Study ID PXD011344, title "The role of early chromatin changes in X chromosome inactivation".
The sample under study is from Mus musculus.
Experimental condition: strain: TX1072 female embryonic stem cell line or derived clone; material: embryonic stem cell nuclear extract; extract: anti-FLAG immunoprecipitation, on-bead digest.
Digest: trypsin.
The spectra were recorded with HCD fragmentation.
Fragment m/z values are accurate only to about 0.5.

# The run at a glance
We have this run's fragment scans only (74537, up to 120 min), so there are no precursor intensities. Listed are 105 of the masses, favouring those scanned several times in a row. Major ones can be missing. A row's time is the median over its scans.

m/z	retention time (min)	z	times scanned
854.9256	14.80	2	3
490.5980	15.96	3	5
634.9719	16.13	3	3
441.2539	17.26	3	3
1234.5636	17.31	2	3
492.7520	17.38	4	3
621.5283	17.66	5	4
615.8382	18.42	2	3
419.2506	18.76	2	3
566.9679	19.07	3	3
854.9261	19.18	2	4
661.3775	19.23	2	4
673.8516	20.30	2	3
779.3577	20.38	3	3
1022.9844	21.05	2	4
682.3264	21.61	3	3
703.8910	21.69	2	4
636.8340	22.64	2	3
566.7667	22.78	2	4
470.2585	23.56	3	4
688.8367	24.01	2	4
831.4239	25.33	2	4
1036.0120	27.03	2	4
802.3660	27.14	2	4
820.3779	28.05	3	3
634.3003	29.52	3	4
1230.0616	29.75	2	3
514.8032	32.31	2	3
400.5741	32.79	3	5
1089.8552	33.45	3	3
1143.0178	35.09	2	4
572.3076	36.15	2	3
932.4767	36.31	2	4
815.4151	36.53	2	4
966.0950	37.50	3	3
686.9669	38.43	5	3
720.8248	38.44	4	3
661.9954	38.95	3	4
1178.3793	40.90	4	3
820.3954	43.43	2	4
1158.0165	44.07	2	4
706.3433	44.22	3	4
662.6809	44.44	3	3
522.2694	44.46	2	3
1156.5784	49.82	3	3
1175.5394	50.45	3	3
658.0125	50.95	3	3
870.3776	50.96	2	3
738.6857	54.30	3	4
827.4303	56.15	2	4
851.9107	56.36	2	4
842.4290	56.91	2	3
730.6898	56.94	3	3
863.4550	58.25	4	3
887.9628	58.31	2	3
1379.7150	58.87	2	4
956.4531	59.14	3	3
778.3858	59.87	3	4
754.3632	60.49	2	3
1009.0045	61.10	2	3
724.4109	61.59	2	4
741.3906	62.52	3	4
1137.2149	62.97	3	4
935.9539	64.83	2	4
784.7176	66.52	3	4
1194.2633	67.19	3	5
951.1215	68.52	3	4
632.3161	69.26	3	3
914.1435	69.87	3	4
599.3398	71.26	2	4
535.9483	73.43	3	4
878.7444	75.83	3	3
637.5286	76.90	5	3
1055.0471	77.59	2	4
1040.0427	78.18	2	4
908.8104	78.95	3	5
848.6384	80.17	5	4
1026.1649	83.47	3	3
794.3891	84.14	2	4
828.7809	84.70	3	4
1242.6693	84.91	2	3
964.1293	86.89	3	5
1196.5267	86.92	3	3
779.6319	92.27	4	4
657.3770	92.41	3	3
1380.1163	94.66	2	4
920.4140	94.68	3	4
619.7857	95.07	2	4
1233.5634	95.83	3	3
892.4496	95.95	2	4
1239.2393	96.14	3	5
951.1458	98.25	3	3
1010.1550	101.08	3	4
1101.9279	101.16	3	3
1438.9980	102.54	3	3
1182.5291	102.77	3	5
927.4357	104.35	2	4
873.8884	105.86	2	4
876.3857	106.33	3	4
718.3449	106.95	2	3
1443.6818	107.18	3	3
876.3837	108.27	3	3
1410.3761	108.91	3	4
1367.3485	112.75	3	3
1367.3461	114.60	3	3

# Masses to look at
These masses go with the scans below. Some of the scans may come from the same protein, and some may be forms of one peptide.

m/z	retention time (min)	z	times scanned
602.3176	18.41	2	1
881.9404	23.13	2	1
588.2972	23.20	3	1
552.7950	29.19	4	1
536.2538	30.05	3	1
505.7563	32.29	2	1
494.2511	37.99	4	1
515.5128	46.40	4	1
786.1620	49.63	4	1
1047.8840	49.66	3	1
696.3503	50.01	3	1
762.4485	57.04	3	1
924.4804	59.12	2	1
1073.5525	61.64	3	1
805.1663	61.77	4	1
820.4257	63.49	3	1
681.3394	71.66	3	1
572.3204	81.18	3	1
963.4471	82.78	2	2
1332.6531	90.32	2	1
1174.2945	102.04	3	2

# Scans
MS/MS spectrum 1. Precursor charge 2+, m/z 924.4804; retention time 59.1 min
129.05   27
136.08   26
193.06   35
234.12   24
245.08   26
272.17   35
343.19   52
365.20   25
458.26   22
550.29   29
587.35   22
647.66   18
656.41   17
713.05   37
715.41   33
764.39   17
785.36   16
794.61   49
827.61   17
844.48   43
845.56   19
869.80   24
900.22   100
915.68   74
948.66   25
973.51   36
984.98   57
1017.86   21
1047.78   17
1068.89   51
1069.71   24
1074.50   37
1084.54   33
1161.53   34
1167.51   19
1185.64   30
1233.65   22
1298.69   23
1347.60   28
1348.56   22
Annotation: 129.05 y1-H2O | 234.12 y2 | 272.17 b3 | 365.20 y3 | 550.29 y5 | 656.41 b6 | 764.39 y7 | 785.36 b7 | 915.68 prec-H2O(2+) | 948.66 y9 | 1084.54 b10 | 1185.64 b11 | 1298.69 b12
Peptide call: AISRLDEDLATLGQMSK - 99%
Protein: Rho guanine nucleotide exchange factor 17 (Arhgef17, Q80U35)

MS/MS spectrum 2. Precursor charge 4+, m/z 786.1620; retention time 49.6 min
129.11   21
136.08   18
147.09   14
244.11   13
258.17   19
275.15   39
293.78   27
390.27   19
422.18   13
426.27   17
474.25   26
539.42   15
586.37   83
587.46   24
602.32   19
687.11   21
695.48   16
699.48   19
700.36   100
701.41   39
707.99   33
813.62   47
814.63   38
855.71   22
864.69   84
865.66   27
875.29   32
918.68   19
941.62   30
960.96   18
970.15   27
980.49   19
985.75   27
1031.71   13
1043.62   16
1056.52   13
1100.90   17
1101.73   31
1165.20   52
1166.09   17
Annotation: 258.17 b2-NH3 | 275.15 b2 | 293.78 y5(2+) | 390.27 y3 | 586.37 y5 | 587.46 y5 13C | 602.32 y10(2+) | 700.36 y6 | 701.41 y6 13C | 707.99 y13(2+) | 813.62 y7 | 855.71 b15-H2O(2+) | 864.69 b15(2+) | 941.62 y8 or b17(2+) | 960.96 b18-H2O(2+) | 970.15 b18(2+) | 1043.62 b19(2+) | 1056.52 y9 | 1100.90 b20(2+) | 1165.20 b21(2+)
Peptide call: HHWSDAKKPVVLEVTPGGFDQINPVTNR - 90%
Protein: DnaJ heat shock protein family (Hsp40) member C13 (Dnajc13, D4AFX7)

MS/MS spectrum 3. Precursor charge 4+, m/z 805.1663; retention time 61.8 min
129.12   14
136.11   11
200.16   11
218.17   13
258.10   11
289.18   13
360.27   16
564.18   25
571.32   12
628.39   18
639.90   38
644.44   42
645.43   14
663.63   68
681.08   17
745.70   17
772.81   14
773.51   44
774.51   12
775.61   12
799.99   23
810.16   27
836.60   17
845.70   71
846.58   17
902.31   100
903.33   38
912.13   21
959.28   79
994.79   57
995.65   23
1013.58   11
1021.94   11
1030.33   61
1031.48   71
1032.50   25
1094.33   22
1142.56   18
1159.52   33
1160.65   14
Annotation: 129.12 y1-H2O | 200.16 y2-H2O | 218.17 y2 | 289.18 y3 | 360.27 y4 | 564.18 b14(3+) | 639.90 b16(3+) | 644.44 y7 | 645.43 y7 13C | 663.63 b17(3+) | 681.08 b11(2+) | 745.70 b12(2+) | 772.81 b20(3+) | 773.51 y8 | 774.51 y8 13C | 836.60 b14-H2O(2+) | 845.70 b14(2+) | 902.31 y9 or b15(2+) | 959.28 b16(2+) | 994.79 b17(2+) or y27(3+) | 1013.58 y10-H2O | 1030.33 b18(2+) | 1031.48 y10 | 1032.50 y10 13C | 1094.33 b19(2+) | 1142.56 y11-NH3 | 1159.52 y11 | 1160.65 y11 13C
Peptide call: VHRLEVEKQQLEEALNAAQEEEGNLAAAK - 99%
Protein: Cingulin (Cgn, P59242)

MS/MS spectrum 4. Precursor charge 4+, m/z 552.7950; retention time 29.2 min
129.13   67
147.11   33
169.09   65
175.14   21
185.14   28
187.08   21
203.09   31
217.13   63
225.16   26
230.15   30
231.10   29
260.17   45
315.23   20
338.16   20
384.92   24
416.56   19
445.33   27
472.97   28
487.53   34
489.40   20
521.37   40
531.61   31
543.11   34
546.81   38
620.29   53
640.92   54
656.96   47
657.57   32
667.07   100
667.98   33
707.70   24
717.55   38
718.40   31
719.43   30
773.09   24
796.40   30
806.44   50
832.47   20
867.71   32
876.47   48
Annotation: 129.13 y1-H2O | 147.11 y1 | 217.13 a2 | 260.17 y2 | 445.33 y12(3+) | 521.37 y14(3+) | 531.61 y9(2+) | 667.07 y12(2+) | 717.55 y13(2+) | 867.71 y16(2+) | 876.47 b8
Peptide call: LMTEATQTPSSSKKPVFDLK - 90%
Protein: Nucleolar and spindle-associated protein 1 (Nusap1, Q9ERH4)

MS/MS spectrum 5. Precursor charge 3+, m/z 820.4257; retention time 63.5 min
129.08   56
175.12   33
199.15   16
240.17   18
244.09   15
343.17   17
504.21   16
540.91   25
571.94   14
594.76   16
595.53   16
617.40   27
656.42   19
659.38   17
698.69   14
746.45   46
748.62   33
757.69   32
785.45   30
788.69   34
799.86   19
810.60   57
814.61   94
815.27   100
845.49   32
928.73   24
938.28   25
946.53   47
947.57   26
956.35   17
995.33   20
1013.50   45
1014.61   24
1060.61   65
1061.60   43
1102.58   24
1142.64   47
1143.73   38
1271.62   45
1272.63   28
Annotation: 175.12 y1 | 343.17 b3 | 504.21 y4 | 571.94 b10(2+) | 594.76 y10(2+) | 617.40 y5 | 656.42 b6 | 659.38 y11(2+) | 746.45 y6 | 748.62 b13-H2O(2+) | 757.69 b13(2+) | 785.45 b7 | 814.61 prec-H2O(3+) | 845.49 y7 | 938.28 y16(2+) | 946.53 y8 | 947.57 y8 13C | 1013.50 b9 | 1014.61 b9 13C | 1060.61 y9 | 1061.60 y9 13C | 1142.64 b10 | 1143.73 b10 13C | 1271.62 b11 | 1272.63 b11 13C
Peptide call: VSRLEAELDEEKNTVELLTDR - 99%
Protein: Cingulin (Cgn, P59242)

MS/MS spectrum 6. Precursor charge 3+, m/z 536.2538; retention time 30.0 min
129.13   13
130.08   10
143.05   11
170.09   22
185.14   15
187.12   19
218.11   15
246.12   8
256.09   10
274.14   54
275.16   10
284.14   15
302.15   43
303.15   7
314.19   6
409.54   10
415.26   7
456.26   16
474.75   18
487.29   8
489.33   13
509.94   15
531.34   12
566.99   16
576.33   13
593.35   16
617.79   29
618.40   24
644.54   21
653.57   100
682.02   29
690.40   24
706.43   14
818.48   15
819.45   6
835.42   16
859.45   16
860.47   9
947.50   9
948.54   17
Annotation: 274.14 a2 | 284.14 b2-H2O | 302.15 b2 | 415.26 y4-NH3 | 489.33 y5 | 509.94 y10(2+) | 576.33 y6 | 617.79 y12(2+) | 644.54 y13-H2O(2+) | 653.57 y13(2+) | 690.40 y7 | 818.48 y8 | 819.45 y8 13C | 947.50 y9
Peptide call: DWASEAEKNSGGLSR - 99%
Protein: Cingulin (Cgn, P59242)

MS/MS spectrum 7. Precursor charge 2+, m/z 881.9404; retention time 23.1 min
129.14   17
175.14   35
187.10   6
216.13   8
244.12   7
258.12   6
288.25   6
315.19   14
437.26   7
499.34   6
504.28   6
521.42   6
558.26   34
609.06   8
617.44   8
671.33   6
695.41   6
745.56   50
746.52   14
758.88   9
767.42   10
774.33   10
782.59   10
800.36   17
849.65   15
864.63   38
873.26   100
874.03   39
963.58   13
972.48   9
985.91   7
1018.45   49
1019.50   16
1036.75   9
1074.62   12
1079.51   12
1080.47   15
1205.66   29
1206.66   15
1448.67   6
Annotation: 175.14 y1 | 315.19 b3 | 504.28 y4 | 558.26 b5 | 617.44 y5 | 671.33 b6 | 745.56 y6 | 746.52 y6 13C | 800.36 b7 | 873.26 prec-H2O(2+) | 963.58 y8 | 1018.45 b9 | 1019.50 b9 13C | 1074.62 y9-H2O | 1205.66 y10 | 1206.66 y10 13C | 1448.67 y12
Peptide call: SARQDLECDKISLER - 99%
Protein: Cingulin (Cgn, P59242)

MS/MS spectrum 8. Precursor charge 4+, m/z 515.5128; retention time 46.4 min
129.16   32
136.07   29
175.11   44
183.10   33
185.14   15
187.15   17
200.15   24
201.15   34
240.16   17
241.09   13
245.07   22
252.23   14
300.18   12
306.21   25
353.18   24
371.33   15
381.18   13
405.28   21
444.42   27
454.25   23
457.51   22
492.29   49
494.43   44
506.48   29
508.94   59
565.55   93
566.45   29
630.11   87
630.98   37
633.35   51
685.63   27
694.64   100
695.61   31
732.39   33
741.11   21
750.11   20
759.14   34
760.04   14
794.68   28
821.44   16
Annotation: 129.16 y1-H2O | 200.15 a2 | 252.23 y4(2+) | 444.42 y7(2+) | 454.25 b4-H2O | 506.48 y12(3+) | 508.94 y8(2+) | 565.55 y9(2+) | 630.11 y10(2+) | 694.64 y11(2+) | 750.11 y12-H2O(2+) | 759.14 y12(2+) | 794.68 y13(2+)
Peptide call: QVDEAEEEIERLDSLRK - 99%
Protein: Cingulin (Cgn, P59242)

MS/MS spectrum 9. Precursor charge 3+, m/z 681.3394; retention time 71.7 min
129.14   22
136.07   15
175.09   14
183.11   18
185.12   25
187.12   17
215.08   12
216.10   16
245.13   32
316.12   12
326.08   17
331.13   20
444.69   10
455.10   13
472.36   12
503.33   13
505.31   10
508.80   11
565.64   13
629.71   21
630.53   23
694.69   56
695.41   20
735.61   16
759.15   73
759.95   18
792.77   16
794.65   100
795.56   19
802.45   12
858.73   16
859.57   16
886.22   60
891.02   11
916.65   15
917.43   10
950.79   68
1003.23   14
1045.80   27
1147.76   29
Relative to scan 8, this peptide measures about 17.03 Da lighter. The peaks in common include that scan's y8(2+), y9(2+), y10(2+), y11(2+), y12(2+) and y13(2+).
Annotation: 129.14 y1-H2O | 183.11 a2 | 326.08 b3 | 455.10 b4 | 503.33 y4 | 508.80 y8(2+) | 565.64 y9(2+) | 629.71 y10(2+) | 694.69 y11(2+) | 759.15 y12(2+) | 794.65 y13(2+) | 916.65 y15(2+)
Peptide call: (-17.03)-QVDEAEEEIERLDSLRK - 99%
Protein: Cingulin (Cgn, P59242)

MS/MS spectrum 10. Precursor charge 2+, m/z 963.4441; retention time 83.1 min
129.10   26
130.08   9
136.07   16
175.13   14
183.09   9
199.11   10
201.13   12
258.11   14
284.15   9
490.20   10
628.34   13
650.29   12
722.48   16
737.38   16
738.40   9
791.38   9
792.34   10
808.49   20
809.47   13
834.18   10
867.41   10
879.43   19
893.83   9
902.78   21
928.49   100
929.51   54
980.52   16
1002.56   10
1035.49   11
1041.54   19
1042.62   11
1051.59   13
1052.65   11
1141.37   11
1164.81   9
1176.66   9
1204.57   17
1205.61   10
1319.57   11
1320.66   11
Annotation: 136.07 imm(Y) | 175.13 y1 | 867.41 b8-H2O | 928.49 y8 | 929.51 y8 13C | 980.52 b9-H2O | 1041.54 y9 | 1042.62 y9 13C | 1204.57 y10 | 1205.61 y10 13C | 1319.57 y11 | 1320.66 y11 13C
Peptide call: TMCGTLDYLPPEMIEGR - 90%
Protein: Aurora kinase B (Aurkb, O70126) (or a close relative)

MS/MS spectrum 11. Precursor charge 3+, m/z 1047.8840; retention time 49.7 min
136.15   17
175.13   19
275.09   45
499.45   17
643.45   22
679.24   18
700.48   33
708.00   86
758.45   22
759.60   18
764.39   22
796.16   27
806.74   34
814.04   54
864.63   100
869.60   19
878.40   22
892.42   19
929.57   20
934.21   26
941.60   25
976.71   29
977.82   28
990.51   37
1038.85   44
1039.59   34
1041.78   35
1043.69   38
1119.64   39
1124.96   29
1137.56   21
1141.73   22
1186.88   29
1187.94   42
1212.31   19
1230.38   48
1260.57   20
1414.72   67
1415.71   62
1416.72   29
The same neutral mass as scan 2, at another charge and at about the same time. Shared peaks include that scan's b2, b15(2+), b19(2+), y6 and y13(2+).
Annotation: 175.13 y1 | 275.09 b2 | 643.45 b11(2+) | 700.48 y6 | 708.00 y13(2+) | 758.45 y14(2+) | 764.39 b13(2+) | 814.04 b14(2+) | 864.63 b15(2+) | 941.60 y8 | 990.51 b8 | 1039.59 y9-NH3 | 1041.78 prec-H2O(3+) | 1043.69 b19(2+) | 1186.88 b10 | 1260.57 y11 | 1414.72 y13 | 1415.71 y13 13C
Peptide call: HHWSDAKKPVVLEVTPGGFDQINPVTNR - 90%
Protein: DnaJ heat shock protein family (Hsp40) member C13 (Dnajc13, D4AFX7)

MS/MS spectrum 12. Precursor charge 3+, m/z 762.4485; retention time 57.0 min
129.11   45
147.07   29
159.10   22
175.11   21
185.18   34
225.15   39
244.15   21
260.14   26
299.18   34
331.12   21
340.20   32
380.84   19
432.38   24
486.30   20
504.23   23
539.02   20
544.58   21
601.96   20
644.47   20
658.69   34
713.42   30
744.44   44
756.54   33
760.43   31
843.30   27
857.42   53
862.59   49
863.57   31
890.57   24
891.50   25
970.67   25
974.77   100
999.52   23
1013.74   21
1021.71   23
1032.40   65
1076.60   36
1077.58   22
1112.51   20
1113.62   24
Annotation: 129.11 y1-H2O | 147.07 y1 | 185.18 a2 | 260.14 y2 | 601.96 b10(2+) | 658.69 b11(2+) | 744.44 y7 | 756.54 prec-H2O(3+) | 857.42 y8 | 862.59 b7 | 863.57 b7 13C | 890.57 y16(2+) | 970.67 y9 | 1013.74 b18(2+)
Peptide call: VIHRDIKPENLLLGLQGELK - 90%
Protein: Aurora kinase B (Aurkb, O70126)

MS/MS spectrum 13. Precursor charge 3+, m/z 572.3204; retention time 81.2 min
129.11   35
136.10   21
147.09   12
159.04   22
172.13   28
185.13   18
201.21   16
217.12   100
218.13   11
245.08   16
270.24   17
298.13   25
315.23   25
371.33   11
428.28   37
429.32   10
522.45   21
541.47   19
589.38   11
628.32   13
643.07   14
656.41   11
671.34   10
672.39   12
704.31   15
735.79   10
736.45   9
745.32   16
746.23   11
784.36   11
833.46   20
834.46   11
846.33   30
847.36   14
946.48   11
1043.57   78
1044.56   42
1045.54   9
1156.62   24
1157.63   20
Annotation: 129.11 y1-H2O | 147.09 y1 | 159.04 imm(W) | 217.12 a2 | 245.08 b2 | 522.45 y9(2+) | 589.38 y5 | 643.07 y11(2+) | 672.39 b5 | 704.31 y6 | 735.79 y12(2+) | 833.46 y7 | 834.46 y7 13C | 946.48 y8 | 1043.57 y9 | 1044.56 y9 13C | 1156.62 y10 | 1157.63 y10 13C
Peptide call: MLWKLPLEDTDIIK - 99%
Protein: Rho guanine nucleotide exchange factor 17 (Arhgef17, Q80U35)

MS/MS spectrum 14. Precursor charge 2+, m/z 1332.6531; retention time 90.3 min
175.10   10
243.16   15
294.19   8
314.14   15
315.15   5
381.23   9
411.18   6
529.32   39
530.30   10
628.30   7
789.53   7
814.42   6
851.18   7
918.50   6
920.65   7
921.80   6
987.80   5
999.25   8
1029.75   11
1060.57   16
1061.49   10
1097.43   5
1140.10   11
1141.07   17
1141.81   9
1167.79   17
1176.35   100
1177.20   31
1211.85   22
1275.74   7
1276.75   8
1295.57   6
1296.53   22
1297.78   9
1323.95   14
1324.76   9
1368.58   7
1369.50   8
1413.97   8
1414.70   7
Annotation: 175.10 y1 | 243.16 b2 | 314.14 b3 | 411.18 b4 | 529.32 y4 | 530.30 y4 13C | 789.53 y6 | 918.50 y7 | 1029.75 y18(2+) | 1060.57 y9 | 1061.49 y9 13C | 1176.35 y21(2+) | 1211.85 y22(2+) | 1276.75 y11 | 1323.95 prec-H2O(2+)
Peptide call: (+42.01)-AEAPPVSGTFKFNTDAAEFIPQER - 99%
Protein: Transcriptional repressor NF-X1 (Nfx1, B1AY10)

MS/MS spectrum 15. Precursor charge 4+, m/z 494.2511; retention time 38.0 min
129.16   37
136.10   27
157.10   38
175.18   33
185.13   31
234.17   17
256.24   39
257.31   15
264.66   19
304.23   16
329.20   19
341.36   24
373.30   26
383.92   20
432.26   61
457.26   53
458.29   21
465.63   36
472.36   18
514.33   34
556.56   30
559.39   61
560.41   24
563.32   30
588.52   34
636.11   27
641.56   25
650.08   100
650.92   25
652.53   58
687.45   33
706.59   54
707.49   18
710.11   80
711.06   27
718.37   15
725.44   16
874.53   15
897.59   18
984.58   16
Annotation: 157.10 y1-H2O | 175.18 y1 | 304.23 y2 | 329.20 b3 | 432.26 y3 | 457.26 b4 | 458.29 b4 13C | 563.32 y4 | 588.52 y9(2+) | 650.08 b11(2+) | 652.53 y10(2+) | 706.59 b12(2+) | 710.11 y11(2+)
Peptide call: GRDQVDQLRTELMQER - 99%
Protein: Cingulin (Cgn, P59242)

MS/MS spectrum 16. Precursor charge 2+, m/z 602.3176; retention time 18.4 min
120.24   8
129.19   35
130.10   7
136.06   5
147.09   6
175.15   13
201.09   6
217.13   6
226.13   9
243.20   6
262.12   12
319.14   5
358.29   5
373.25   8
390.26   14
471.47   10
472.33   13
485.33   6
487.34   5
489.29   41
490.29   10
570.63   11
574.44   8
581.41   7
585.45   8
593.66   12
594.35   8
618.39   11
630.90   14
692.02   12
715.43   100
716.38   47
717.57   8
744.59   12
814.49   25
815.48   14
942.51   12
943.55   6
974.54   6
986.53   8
Annotation: 175.15 y1 | 262.12 b2 | 373.25 b3-NH3 | 390.26 b3 | 489.29 y3 or b4 | 593.66 prec-H2O(2+) | 618.39 y4 | 715.43 y5 | 716.38 y5 13C | 814.49 y6 | 815.48 y6 13C | 942.51 y7 | 943.55 y7 13C
Peptide call: FNKVPEWQR - 99%
Protein: DnaJ heat shock protein family (Hsp40) member C13 (Dnajc13, D4AFX7)

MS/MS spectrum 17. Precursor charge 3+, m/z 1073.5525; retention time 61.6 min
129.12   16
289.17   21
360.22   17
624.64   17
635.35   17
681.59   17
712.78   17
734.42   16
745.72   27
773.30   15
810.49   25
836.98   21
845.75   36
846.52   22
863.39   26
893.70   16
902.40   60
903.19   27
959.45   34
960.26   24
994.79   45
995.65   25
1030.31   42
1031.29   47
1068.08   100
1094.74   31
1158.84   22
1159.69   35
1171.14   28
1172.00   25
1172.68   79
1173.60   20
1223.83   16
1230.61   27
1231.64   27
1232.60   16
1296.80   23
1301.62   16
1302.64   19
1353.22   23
Annotation: 129.12 y1-H2O | 289.17 y3 | 360.22 y4 | 624.64 b10(2+) | 635.35 b5 | 681.59 b11(2+) or b18-H2O(3+) | 734.42 b6 | 745.72 b12(2+) | 773.30 y8 | 810.49 b13(2+) | 836.98 b14-H2O(2+) | 845.75 b14(2+) | 863.39 b7 | 893.70 b15-H2O(2+) | 902.40 y9 | 959.45 b16(2+) | 994.79 b17(2+) or y27(3+) | 1030.31 b18(2+) | 1031.29 y10 | 1094.74 b19(2+) | 1158.84 b20(2+) | 1223.83 b21(2+) | 1230.61 y12 | 1231.64 b10-NH3 | 1232.60 b10-NH3 13C | 1301.62 y13
Peptide call: VHRLEVEKQ(+0.98)QLEEALNAAQEEEGNLAAAK - 50%; else VHRLEVEKQQ(+0.98)LEEALNAAQEEEGNLAAAK - 45%
Protein: Cingulin (Cgn, P59242)

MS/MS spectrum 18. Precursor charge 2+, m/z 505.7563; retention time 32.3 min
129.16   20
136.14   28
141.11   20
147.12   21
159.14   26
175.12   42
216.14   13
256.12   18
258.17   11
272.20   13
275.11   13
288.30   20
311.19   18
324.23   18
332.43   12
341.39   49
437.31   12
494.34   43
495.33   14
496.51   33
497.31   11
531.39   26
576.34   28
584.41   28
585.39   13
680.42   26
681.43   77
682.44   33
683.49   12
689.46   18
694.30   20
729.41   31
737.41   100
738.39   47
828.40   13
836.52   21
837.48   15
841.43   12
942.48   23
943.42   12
Annotation: 136.14 imm(Y) | 147.12 a2 | 159.14 imm(W) | 175.12 b2 or y1 | 256.12 b3-H2O | 437.31 y3 | 494.34 y4 | 495.33 y4 13C | 496.51 prec-H2O(2+) | 680.42 y5 | 737.41 y6 | 738.39 y6 13C | 836.52 y7 | 837.48 y7 13C
Peptide call: SSVGWGVYR - 99%
Protein: Rho guanine nucleotide exchange factor 17 (Arhgef17, Q80U35)

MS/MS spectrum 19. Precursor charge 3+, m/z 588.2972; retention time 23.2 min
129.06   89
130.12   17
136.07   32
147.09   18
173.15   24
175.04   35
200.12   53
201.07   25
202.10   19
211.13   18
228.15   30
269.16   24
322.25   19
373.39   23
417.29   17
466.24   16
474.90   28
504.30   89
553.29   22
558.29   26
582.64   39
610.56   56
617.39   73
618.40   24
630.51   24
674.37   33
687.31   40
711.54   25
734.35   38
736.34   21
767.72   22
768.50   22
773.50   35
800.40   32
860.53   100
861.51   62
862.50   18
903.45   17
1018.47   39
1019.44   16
Same neutral mass as scan 7, at another charge and at about the same time. Recurring here: scan 7's b5, b7, b9, y1, y4 and y5.
Annotation: 175.04 y1 | 322.25 y8(3+) | 373.39 y6(2+) | 417.29 y3 | 504.30 y4 | 558.29 b5 | 582.64 prec-H2O(3+) | 617.39 y5 | 618.40 y5 13C | 630.51 b11(2+) | 800.40 b7 | 860.53 y7 | 861.51 y7 13C | 903.45 b8 | 1018.47 b9 | 1019.44 b9 13C
Peptide call: SARQDLECDKISLER - 98%
Protein: Cingulin (Cgn, P59242)

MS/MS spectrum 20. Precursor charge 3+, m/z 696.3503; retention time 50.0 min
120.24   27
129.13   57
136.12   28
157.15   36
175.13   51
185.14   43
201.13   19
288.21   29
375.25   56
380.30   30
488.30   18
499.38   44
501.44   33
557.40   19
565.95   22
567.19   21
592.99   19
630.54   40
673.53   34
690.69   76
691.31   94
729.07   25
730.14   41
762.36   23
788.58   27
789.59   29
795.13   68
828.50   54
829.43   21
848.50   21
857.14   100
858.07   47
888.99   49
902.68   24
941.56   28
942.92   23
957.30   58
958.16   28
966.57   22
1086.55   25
Annotation: 129.13 a1 | 157.15 y1-H2O | 175.13 y1 | 288.21 y2 | 375.25 y3 | 380.30 y6(2+) | 499.38 b4 | 501.44 y8(2+) | 565.95 y9(2+) | 630.54 y10(2+) | 690.69 prec-H2O(3+) | 730.14 y12(2+) | 795.13 y13(2+) | 828.50 b7 | 829.43 b7 13C | 857.14 b14(2+) | 957.30 b16(2+) or b8 | 1086.55 b9
Peptide call: RQVDEAEEEIERLDSLR - 99%
Protein: Cingulin (Cgn, P59242)

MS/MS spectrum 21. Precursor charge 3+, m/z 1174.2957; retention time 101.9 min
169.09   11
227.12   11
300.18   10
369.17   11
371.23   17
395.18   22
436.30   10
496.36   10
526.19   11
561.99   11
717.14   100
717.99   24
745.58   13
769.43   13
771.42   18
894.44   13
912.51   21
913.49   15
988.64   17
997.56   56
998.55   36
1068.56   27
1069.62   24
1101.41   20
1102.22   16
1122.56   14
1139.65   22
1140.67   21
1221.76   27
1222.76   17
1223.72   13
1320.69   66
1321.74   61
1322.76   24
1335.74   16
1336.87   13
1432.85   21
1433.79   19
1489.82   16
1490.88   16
Annotation: 371.23 y3 | 395.18 b4 | 561.99 b11(2+) | 717.14 y14(2+) | 745.58 y15(2+) | 771.42 y7 | 894.44 b9-H2O | 912.51 b9 | 913.49 b9 13C | 997.56 y9 | 998.55 y9 13C | 1068.56 y10 | 1101.41 y22(2+) | 1122.56 b11 | 1139.65 y11 | 1221.76 b12 | 1222.76 b12 13C | 1320.69 b13 | 1321.74 b13 13C | 1335.74 y13 | 1336.87 y13 13C | 1432.85 y14 | 1433.79 y14 13C | 1489.82 y15 | 1490.88 y15 13C
Peptide call: HASVPATFTPIVVPEPAMSVGPPVAAPEPVGFPVR - 90%
Protein: Rho guanine nucleotide exchange factor 17 (Arhgef17, Q80U35)

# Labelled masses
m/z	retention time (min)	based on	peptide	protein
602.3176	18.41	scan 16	FNKVPEWQR	Dnajc13
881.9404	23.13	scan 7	SARQDLECDKISLER	Cgn
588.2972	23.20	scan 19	SARQDLECDKISLER	Cgn
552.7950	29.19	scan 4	LMTEATQTPSSSKKPVFDLK	Nusap1
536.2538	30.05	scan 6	DWASEAEKNSGGLSR	Cgn
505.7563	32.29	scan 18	SSVGWGVYR	Arhgef17
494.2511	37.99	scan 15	GRDQVDQLRTELMQER	Cgn
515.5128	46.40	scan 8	QVDEAEEEIERLDSLRK	Cgn
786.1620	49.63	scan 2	HHWSDAKKPVVLEVTPGGFDQINPVTNR	Dnajc13
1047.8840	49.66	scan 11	HHWSDAKKPVVLEVTPGGFDQINPVTNR	Dnajc13
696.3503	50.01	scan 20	RQVDEAEEEIERLDSLR	Cgn
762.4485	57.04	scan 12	VIHRDIKPENLLLGLQGELK	Aurkb
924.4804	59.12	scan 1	AISRLDEDLATLGQMSK	Arhgef17
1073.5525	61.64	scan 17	VHRLEVEKQ(+0.98)QLEEALNAAQEEEGNLAAAK (site uncertain)	Cgn
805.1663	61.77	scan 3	VHRLEVEKQQLEEALNAAQEEEGNLAAAK	Cgn
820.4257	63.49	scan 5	VSRLEAELDEEKNTVELLTDR	Cgn
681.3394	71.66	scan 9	(-17.03)-QVDEAEEEIERLDSLRK	Cgn
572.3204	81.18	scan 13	MLWKLPLEDTDIIK	Arhgef17
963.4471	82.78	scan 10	TMCGTLDYLPPEMIEGR	Aurkb (or a close relative)
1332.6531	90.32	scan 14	(+42.01)-AEAPPVSGTFKFNTDAAEFIPQER	Nfx1
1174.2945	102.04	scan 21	HASVPATFTPIVVPEPAMSVGPPVAAPEPVGFPVR	Arhgef17

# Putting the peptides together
- Scans 1, 13, 18 and 21: 4 peptides of Rho guanine nucleotide exchange factor 17 (Arhgef17, Q80U35). These scans cover residues 403-411, 951-985, 1342-1355 and 1369-1385 of its 2057 residues.
- Scans 2, 11 and 16: 2 peptides of DnaJ heat shock protein family (Hsp40) member C13 (Dnajc13, D4AFX7). These scans cover residues 119-146 and 694-702 of its 2248 residues.
- Scans 3, 5, 6, 7, 8, 9, 15, 17, 19 and 20: 7 peptides of Cingulin (Cgn, P59242). These scans cover residues 755-783, 884-898, 959-979, 983-1013 and 1100-1117 of its 1191 residues.
- Scans 10 and 12: 2 peptides of Aurora kinase B (Aurkb, O70126). These scans cover residues 201-220 and 237-253 of its 345 residues. 1 of the peptides could also come from a close relative.